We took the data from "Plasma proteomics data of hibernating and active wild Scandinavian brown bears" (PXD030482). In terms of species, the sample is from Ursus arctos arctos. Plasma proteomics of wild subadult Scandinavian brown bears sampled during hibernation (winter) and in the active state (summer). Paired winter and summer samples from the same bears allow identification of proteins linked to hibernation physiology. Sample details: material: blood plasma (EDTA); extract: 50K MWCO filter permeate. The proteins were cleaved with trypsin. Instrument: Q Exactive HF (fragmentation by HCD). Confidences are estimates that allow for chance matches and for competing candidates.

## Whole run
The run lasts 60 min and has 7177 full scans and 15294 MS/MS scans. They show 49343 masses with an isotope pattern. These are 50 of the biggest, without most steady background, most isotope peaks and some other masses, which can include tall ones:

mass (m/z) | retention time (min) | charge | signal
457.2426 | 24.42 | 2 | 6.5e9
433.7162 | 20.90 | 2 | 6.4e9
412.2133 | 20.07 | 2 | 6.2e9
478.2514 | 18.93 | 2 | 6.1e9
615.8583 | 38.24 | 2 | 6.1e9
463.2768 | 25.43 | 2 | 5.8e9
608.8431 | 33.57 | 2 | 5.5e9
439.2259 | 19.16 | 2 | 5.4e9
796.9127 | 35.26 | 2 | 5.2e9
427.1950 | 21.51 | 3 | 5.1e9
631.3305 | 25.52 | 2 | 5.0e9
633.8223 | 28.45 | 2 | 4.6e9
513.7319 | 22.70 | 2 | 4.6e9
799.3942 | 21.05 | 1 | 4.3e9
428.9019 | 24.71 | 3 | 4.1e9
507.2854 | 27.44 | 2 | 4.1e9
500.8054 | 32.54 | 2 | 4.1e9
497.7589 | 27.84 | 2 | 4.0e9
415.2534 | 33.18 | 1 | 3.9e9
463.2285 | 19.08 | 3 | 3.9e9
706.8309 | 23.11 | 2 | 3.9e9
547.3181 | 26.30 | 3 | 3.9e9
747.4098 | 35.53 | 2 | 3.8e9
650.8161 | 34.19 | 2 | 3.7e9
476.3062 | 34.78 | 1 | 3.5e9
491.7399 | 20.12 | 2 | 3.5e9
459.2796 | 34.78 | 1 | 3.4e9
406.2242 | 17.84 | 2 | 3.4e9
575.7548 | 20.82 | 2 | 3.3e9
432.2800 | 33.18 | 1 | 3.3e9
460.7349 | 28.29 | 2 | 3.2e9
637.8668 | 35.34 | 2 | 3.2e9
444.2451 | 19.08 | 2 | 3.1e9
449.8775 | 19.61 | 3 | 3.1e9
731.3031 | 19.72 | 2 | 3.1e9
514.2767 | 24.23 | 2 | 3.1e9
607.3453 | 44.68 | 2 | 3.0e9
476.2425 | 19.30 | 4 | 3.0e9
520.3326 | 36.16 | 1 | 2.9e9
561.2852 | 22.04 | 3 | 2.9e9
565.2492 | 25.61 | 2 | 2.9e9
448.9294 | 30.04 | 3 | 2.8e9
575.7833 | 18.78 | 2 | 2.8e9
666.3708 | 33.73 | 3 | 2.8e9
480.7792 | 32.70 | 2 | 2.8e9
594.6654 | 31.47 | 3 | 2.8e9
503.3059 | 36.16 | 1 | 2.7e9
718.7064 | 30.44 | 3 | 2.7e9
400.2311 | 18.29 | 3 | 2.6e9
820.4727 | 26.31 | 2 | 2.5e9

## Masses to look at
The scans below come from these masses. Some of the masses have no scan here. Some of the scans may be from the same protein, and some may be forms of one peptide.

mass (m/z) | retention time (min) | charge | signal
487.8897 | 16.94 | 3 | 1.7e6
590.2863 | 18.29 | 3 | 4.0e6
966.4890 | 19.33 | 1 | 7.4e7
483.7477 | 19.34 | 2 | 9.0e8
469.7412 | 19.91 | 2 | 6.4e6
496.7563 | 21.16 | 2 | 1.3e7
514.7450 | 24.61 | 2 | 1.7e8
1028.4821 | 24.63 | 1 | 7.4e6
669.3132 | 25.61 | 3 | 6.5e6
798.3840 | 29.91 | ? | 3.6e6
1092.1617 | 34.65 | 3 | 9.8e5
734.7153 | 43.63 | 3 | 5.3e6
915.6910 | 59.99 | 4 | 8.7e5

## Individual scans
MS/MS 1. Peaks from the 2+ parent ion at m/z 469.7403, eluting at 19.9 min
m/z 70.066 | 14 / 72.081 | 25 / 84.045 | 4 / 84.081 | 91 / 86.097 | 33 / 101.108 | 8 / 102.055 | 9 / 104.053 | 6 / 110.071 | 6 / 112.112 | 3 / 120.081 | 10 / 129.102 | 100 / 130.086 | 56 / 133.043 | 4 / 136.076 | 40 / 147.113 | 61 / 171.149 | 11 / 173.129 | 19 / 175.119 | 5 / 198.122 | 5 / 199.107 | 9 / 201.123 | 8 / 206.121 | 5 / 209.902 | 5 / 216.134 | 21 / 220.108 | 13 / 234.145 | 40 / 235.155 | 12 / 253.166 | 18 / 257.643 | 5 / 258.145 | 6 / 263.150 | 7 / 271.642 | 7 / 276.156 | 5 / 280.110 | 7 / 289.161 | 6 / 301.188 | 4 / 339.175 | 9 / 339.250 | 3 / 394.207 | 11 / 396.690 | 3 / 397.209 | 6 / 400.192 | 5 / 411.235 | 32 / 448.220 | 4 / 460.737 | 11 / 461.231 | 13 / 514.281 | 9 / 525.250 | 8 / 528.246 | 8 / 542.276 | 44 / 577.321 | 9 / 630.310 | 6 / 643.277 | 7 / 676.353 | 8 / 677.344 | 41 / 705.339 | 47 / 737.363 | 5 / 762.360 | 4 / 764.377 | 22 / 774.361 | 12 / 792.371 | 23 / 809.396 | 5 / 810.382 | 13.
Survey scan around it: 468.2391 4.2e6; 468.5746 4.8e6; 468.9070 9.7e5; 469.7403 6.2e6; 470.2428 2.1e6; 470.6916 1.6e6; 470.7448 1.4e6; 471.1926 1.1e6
Ions assigned: K-NH3 immonium = 84.081; L/I immonium = 86.097; K immonium = 101.108; M immonium = 104.053; a1 = 112.112; y1-H2O = 129.102; y1-NH3 = 130.086; Y immonium = 136.076; y1 = 147.113; y2-H2O = 216.134; y2 = 234.145; b4++ = 271.642; b3-NH3 = 394.207; b6++ = 396.690; y3 = 397.209; y6++ = 400.192; b3 = 411.235; precursor-H2O++ = 460.737; precursor-NH3++ = 461.231; a4 = 514.281; b4-NH3 = 525.250; y4 = 528.246; b4 = 542.276; y5 = 643.277; a5 = 677.344; b5 = 705.339; a6 = 764.377; b6-H2O = 774.361; b6 = 792.371
Peptide matches:
1. (+26.02)-IRDMYSK (0.90)

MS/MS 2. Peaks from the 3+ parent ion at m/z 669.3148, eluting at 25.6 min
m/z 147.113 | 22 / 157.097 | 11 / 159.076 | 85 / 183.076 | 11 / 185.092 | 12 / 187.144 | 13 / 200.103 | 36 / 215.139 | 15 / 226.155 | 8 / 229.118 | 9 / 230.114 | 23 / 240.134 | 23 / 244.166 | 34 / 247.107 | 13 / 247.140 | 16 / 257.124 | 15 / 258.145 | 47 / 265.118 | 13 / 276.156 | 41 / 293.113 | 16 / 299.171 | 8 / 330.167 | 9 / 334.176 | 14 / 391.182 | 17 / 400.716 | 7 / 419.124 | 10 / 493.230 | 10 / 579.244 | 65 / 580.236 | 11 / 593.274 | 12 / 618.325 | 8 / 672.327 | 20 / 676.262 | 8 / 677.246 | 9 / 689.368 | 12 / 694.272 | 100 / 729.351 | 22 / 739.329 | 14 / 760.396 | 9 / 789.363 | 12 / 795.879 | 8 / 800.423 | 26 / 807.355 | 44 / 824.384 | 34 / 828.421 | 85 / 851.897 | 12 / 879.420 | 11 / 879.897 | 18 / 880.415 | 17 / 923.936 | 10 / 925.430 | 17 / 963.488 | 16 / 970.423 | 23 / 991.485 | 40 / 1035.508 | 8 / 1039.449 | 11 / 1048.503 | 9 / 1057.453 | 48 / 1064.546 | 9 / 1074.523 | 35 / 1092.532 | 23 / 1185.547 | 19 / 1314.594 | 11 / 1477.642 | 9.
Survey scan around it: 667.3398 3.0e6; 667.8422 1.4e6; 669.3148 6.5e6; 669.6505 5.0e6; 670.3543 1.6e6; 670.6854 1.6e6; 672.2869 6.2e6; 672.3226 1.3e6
Ions assigned: y1 = 147.113; b2 = 159.076; AQ internal = 200.103; LN(+0.98) internal = 229.118; b3 = 230.114; AQG internal = 257.124; y2-H2O = 258.145; YE-CO internal = 265.118; y2 = 276.156; YE internal = 293.113; QGL internal = 299.171; GLY internal = 334.176; y3 = 391.182; N(+0.98)GMD internal = 419.124; y5 = 579.244; y10++ = 593.274; y6-H2O = 676.262; y6-NH3 = 677.246; y6 = 694.272; y12++ = 739.329; y13++ = 795.879; y7 = 807.355; y14++ = 824.384; y15-NH3++ = 879.897; y16++ = 923.936; y8 = 970.423; b10 = 1035.508; y9-H2O = 1039.449; y9 = 1057.453; y10 = 1185.547; y11 = 1314.594; y12 = 1477.642
Peptide matches:
1. SAAQGLYEKSYLN(+0.98)GMDEK as its M+1 isotope (0.80)

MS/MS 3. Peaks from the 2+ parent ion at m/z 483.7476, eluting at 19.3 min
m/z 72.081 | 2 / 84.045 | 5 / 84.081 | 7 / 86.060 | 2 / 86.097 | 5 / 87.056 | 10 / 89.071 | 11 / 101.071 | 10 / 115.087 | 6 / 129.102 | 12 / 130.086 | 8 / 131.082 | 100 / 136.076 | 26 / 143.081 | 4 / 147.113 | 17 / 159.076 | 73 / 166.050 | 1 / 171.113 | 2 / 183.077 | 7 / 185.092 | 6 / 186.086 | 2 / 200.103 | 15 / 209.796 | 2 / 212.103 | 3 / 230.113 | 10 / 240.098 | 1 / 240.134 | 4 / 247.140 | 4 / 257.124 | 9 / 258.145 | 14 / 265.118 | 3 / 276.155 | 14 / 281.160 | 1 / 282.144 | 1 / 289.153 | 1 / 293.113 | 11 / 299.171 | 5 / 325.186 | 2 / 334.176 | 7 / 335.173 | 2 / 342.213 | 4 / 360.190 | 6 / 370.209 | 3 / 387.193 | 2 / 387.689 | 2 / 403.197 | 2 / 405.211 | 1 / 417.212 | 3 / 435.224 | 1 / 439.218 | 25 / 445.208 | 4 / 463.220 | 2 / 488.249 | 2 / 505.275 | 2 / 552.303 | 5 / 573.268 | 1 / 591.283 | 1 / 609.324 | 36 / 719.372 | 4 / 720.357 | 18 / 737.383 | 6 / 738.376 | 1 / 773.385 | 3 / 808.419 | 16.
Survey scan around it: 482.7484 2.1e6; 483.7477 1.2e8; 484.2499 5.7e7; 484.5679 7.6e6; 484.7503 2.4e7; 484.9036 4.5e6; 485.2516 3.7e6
Ions assigned: E-H2O immonium = 84.045; K-NH3 immonium = 84.081; L/I immonium = 86.097; Q immonium = 101.071; AA-CO internal = 115.087; y1-H2O = 129.102; y1-NH3 = 130.086; a2 = 131.082; Y immonium = 136.076; AA internal = 143.081; y1 = 147.113; b2 = 159.076; GL internal = 171.113; QG internal = 186.086; AQ internal = 200.103; b3-H2O = 212.103; b3 = 230.113; AQG internal = 257.124; y2-H2O = 258.145; YE-CO internal = 265.118; y2 = 276.155; YE internal = 293.113; QGL internal = 299.171; GLY internal = 334.176; y6-H2O++ = 360.190; AQGL internal = 370.209; y3 = 439.218; GLYE internal = 463.220; y4 = 552.303; y5 = 609.324; y6-H2O = 719.372; y6-NH3 = 720.357; y6 = 737.383; y7 = 808.419
Peptide matches:
1. SAAQGLYEK (0.99)

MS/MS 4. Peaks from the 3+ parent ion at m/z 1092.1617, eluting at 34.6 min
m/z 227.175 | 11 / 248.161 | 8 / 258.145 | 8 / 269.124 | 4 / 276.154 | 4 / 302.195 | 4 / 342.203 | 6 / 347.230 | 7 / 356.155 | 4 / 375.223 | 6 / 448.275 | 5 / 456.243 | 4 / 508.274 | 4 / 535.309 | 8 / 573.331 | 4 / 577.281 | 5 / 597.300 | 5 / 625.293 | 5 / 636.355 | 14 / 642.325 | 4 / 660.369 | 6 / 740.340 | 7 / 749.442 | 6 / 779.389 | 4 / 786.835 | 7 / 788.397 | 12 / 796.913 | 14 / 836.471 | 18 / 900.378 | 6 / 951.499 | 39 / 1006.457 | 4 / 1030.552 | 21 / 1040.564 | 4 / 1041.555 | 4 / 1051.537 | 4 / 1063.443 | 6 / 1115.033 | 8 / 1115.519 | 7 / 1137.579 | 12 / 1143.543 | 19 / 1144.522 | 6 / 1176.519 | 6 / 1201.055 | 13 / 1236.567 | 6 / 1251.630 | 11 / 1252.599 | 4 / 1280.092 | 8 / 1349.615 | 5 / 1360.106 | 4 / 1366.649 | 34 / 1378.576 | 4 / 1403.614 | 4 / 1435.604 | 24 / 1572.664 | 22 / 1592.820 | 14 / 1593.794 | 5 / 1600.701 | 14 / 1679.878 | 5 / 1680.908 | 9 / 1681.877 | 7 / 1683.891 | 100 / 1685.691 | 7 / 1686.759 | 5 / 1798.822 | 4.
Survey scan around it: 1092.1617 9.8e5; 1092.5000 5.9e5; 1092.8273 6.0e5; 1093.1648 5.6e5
Ions assigned: b3 = 258.145; GPN internal = 269.124; y2 = 276.154; GPNS internal = 356.155; y3 = 375.223; y5 = 577.281; y6 = 740.340; y13++ = 786.835; y7 = 900.378; y8 = 1063.443; y19++ = 1115.033; y20++ = 1143.543; y9 = 1176.519; y21++ = 1201.055; y22++ = 1236.567; y23++ = 1280.092; b25++ = 1349.615; y24++ = 1360.106; y11 = 1378.576; y25++ = 1403.614; y12 = 1435.604; y13 = 1572.664; y15 = 1798.822
Peptide matches:
1. SLGPNSC(+57.02)SAN(+0.98)GPGLYLIHGSDLYC(+57.02)YSDVEK (0.98)

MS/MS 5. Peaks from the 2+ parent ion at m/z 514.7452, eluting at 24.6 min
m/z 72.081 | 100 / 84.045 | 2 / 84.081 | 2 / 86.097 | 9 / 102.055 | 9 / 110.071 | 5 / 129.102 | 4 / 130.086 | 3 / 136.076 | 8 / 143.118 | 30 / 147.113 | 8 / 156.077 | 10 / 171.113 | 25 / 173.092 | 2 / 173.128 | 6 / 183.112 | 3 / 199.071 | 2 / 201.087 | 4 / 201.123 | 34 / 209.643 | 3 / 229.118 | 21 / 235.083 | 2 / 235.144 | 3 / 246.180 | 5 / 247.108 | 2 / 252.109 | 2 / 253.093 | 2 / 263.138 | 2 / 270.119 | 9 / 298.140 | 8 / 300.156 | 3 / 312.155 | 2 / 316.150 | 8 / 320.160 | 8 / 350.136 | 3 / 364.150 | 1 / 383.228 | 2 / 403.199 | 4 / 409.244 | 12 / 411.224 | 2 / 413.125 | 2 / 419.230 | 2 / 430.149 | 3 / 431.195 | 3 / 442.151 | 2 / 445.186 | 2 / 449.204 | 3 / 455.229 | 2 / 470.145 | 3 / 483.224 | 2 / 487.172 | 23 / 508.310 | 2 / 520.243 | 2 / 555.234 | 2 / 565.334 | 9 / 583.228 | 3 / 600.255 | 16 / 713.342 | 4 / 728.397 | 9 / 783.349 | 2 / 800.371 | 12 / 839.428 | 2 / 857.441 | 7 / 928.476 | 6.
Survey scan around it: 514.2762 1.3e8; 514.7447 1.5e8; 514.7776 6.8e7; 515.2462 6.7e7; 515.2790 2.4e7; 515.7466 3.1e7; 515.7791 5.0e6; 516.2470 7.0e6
Ions assigned: V immonium = 72.081; E-H2O immonium = 84.045; L/I immonium = 86.097; E immonium = 102.055; H immonium = 110.071; y1 = 156.077; a2 = 201.123; b2 = 229.118; y2-H2O = 252.109; y2-NH3 = 253.093; y2 = 270.119; b3-H2O = 298.140; b3 = 316.150; b4-H2O = 411.224; y3-NH3 = 413.125; y3 = 430.149; LGC(+57.02)N internal = 445.186; y4-NH3 = 470.145; y4 = 487.172; y5-NH3 = 583.228; y5 = 600.255; y6 = 713.342; y7-NH3 = 783.349; y7 = 800.371
Peptide matches:
1. VESLLGC(+57.02)NH (0.99)
Probably mixed in: VAEYGVYVK (2+), giving y1 = 147.113; b2 = 171.113; y2 = 246.180; b3 = 300.156; y3 = 409.244; y4 = 508.310; b5 = 520.243; y5 = 565.334; y6 = 728.397; y7 = 857.441; y8 = 928.476

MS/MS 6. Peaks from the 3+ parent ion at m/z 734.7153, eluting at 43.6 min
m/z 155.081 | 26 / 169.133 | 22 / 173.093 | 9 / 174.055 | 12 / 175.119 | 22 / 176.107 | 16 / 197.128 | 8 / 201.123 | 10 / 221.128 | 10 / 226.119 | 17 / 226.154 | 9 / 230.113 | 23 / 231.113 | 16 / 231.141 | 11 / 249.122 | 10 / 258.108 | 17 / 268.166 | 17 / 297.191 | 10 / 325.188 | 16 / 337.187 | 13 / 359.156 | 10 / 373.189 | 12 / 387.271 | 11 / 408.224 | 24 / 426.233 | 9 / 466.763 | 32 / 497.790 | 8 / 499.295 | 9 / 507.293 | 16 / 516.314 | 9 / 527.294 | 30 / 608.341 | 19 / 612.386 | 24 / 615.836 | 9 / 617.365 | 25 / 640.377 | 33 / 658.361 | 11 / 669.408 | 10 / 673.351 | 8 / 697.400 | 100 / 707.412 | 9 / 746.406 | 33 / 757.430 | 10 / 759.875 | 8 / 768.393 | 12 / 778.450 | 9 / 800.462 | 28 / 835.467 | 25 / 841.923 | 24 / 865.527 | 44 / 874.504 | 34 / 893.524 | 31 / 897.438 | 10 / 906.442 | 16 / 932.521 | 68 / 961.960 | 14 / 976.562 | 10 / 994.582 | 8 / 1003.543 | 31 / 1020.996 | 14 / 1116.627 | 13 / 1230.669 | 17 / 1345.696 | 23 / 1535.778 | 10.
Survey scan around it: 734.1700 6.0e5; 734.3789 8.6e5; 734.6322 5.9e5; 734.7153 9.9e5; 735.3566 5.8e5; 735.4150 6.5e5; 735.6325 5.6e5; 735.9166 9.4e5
Ions assigned: IGP internal = 268.166; TQE internal = 359.156; PVTQ internal = 426.233; b9++ = 497.790; b4 = 527.294; a5 = 612.386; b5 = 640.377; a6 = 669.408; b6 = 697.400; b14-NH3++ = 841.923; a8 = 865.527; b8 = 893.524; b9-H2O = 976.562; b9 = 994.582
Peptide matches:
1. LREQIGPVTQEFWDNLEK (0.45)

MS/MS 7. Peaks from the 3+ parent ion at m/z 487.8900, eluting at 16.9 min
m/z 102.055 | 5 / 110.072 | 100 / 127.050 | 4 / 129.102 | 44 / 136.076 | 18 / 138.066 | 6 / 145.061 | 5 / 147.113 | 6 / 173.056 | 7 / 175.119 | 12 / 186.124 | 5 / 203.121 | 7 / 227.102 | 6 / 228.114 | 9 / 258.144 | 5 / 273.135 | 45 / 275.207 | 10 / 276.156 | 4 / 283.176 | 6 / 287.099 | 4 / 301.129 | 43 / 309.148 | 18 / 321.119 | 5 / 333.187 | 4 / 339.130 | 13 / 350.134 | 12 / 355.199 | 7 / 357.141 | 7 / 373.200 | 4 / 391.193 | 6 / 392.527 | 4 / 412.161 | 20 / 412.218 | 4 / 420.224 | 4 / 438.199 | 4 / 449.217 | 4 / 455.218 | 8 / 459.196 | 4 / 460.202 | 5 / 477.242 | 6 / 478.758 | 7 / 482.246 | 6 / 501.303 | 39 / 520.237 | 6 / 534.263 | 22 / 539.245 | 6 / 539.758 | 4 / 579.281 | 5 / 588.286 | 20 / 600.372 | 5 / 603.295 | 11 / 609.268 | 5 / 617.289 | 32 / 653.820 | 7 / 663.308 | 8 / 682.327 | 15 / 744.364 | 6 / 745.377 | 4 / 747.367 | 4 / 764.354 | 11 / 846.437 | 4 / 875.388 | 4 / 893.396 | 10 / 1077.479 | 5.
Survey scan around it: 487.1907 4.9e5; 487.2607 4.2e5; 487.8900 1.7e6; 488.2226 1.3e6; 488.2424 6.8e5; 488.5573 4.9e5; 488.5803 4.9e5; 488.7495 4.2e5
Ions assigned: E immonium = 102.055; a2 = 145.061; b2 = 173.056; y1 = 175.119; b3 = 287.099; y3 = 333.187; y12+++ = 392.527; y4 = 420.224; y9-H2O++ = 438.199; y5 = 477.242; y6 = 534.263; y11++ = 539.758; y12-H2O++ = 579.281; y12++ = 588.286; y7 = 663.308; y8 = 764.354; y9-H2O = 875.388; y9 = 893.396
Peptide matches:
1. DGNPGKETEGGSGTR (0.99)

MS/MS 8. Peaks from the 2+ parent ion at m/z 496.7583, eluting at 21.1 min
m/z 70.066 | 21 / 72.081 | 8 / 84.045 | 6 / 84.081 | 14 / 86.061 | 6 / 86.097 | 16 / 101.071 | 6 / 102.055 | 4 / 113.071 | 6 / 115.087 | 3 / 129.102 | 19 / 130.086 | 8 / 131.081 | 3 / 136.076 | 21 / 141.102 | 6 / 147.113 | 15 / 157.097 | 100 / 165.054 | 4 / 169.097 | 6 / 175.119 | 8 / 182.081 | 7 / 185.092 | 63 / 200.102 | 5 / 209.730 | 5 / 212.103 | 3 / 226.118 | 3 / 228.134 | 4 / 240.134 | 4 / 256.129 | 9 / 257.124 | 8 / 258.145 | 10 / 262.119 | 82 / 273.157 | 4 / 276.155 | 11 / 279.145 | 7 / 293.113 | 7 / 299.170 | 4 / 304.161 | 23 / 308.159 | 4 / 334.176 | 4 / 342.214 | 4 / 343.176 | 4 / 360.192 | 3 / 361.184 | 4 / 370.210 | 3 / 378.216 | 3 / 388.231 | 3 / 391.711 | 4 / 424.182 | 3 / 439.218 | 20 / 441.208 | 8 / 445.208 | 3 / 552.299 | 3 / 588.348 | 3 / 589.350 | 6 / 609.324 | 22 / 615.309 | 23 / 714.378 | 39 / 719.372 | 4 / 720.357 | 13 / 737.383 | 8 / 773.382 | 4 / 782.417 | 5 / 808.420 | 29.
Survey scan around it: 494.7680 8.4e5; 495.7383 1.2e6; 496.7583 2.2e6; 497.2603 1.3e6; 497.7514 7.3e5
Compared with scan 3, the neutral mass is about 26.02 Da heavier. The peaks in common include that scan's y1, y2, y3, y4, y5, y6 and y7. Moved by the same mass: scan 3's b2 to 185.092, b3 to 256.129.
Ions assigned: E-H2O immonium = 84.045; K-NH3 immonium = 84.081; a1 = 86.061; L/I immonium = 86.097; Q immonium = 101.071; E immonium = 102.055; y1-H2O = 129.102; y1-NH3 = 130.086; Y immonium = 136.076; y1 = 147.113; a2 = 157.097; b2 = 185.092; AQ internal = 200.102; a3 = 228.134; b3 = 256.129; AQG internal = 257.124; y2-H2O = 258.145; y2 = 276.155; YE internal = 293.113; QGL internal = 299.170; GLY internal = 334.176; y6-H2O++ = 360.192; AQGL internal = 370.210; b5-NH3 = 424.182; y3 = 439.218; b5 = 441.208; y4 = 552.299; y5 = 609.324; y6-H2O = 719.372; y6-NH3 = 720.357; y6 = 737.383; y7 = 808.420
Peptide matches:
1. (+26.02)-SAAQGLYEK (0.80)

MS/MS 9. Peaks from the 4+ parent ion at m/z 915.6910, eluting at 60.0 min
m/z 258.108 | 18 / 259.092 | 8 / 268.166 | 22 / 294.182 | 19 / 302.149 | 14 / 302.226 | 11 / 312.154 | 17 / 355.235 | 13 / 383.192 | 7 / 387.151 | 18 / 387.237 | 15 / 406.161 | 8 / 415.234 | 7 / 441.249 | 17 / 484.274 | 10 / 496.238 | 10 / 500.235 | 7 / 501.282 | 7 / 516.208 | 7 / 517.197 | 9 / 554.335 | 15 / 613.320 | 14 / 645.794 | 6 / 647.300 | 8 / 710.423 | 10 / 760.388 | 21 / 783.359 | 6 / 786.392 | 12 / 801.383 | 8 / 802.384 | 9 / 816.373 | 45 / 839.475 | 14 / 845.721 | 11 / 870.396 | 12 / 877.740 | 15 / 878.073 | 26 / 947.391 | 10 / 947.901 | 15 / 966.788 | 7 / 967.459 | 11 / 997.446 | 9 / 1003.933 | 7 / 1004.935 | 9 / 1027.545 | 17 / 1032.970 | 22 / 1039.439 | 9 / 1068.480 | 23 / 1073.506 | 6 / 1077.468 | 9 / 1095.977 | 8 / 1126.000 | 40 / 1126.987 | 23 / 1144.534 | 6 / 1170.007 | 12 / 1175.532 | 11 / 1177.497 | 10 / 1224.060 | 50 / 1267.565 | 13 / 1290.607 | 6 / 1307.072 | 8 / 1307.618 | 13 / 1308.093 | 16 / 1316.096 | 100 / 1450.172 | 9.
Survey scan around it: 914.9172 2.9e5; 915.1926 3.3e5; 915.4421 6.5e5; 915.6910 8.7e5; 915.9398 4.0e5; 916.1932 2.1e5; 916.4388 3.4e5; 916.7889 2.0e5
Ions assigned: DAA internal = 258.108; PGI internal = 268.166; y2 = 294.182; FPG internal = 302.149; PVD internal = 312.154; b3 = 355.235; PVDA internal = 383.192; QEE internal = 387.151; EEF internal = 406.161; FPGI internal = 415.234; y3 = 441.249; b4 = 484.274; PSPVD internal = 496.238; LQEE internal = 500.235; y4 = 554.335; b5 = 613.320; y6 = 710.423; b6 = 760.388; y7 = 839.475; y27+++ = 967.459; b9 = 1027.545; y24-H2O++ = 1308.093
Peptide matches:
1. LLQEEFPGIPSPVDAAVECHRGECQDEGVLFFK (0.90)

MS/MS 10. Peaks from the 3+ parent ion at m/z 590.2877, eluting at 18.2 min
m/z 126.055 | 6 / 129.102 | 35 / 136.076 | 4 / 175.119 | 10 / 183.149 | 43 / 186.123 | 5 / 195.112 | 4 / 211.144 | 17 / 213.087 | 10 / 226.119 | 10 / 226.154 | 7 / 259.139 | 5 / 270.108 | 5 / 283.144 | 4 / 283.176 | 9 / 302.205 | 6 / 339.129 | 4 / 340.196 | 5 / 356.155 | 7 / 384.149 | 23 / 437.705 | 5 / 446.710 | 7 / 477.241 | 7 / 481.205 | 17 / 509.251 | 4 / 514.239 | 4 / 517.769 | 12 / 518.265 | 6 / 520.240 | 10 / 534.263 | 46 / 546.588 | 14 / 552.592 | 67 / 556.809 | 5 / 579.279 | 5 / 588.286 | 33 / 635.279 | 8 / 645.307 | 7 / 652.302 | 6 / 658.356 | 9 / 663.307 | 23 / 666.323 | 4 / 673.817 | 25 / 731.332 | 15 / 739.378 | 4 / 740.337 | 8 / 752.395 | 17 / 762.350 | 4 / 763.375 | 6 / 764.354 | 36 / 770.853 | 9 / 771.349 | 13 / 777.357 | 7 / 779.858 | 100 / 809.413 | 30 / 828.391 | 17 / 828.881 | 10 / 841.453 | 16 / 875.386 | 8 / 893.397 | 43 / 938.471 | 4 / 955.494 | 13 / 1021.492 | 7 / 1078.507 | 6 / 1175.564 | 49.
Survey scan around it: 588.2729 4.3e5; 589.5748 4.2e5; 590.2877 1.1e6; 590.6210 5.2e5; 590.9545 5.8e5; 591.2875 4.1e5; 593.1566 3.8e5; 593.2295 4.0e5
Against scan 7, the neutral mass is about 307.19 Da heavier. The peaks in common include scan 7's y1, y5, y6, y7, y8, y9 and y12++.
Ions assigned: y1 = 175.119; a2 = 183.149; GK internal = 186.123; PP internal = 195.112; b2 = 211.144; PD internal = 213.087; y2-NH3 = 259.139; PDG internal = 270.108; PGK internal = 283.176; PDGN internal = 384.149; y5 = 477.241; PPDGN internal = 481.205; y16+++ = 520.240; y6 = 534.263; y17+++ = 552.592; y12-H2O++ = 579.279; y12++ = 588.286; y13++ = 645.307; y7 = 663.307; y14++ = 673.817; y15++ = 731.332; y8 = 764.354; y16-H2O++ = 770.853; y16-NH3++ = 771.349; y16++ = 779.858; y17++ = 828.391; y9-H2O = 875.386; y9 = 893.397; y10 = 1021.492; y11 = 1078.507; y12 = 1175.564
Peptide matches:
1. LPPDGNPGKETEGGSGTR (0.99)

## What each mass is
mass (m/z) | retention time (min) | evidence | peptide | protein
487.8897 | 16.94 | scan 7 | DGNPGKETEGGSGTR | HPX
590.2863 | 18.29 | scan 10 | LPPDGNPGKETEGGSGTR | HPX
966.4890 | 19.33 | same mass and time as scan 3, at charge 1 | SAAQGLYEK | APOC2
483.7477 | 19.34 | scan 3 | SAAQGLYEK | APOC2
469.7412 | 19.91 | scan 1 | (+26.02)-IRDMYSK | APOC2
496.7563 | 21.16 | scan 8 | (+26.02)-SAAQGLYEK (uncertain) | APOC2, if the peptide is right
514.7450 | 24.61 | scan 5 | VESLLGC(+57.02)NH | HPX
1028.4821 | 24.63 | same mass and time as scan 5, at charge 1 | VESLLGC(+57.02)NH | HPX
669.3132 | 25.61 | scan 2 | SAAQGLYEKSYLN(+0.98)GMDEK as its M+1 isotope (uncertain) | APOC2, if the peptide is right
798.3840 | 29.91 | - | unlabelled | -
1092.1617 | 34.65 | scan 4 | SLGPNSC(+57.02)SAN(+0.98)GPGLYLIHGSDLYC(+57.02)YSDVEK | HPX
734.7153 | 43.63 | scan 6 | LREQIGPVTQEFWDNLEK (only a guess) | APOA1, if the peptide is right
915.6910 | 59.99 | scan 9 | LLQEEFPGIPSPVDAAVECHRGECQDEGVLFFK | HPX

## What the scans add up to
- Scans 1 and 3: 2 peptides of Apolipoprotein C-II (APOC2, A0A452QJS6, Ursus americanus). These scans cover residues 52-60 and 70-76 of its 100 residues. Scans 2 and 8 may belong here too.
- Scans 4, 5, 7, 9 and 10: 5 peptides of Hemopexin (HPX, A0A452SJY2, Ursus americanus). These scans cover residues 26-43, 133-165, 414-443 and 456-464 of its 464 residues.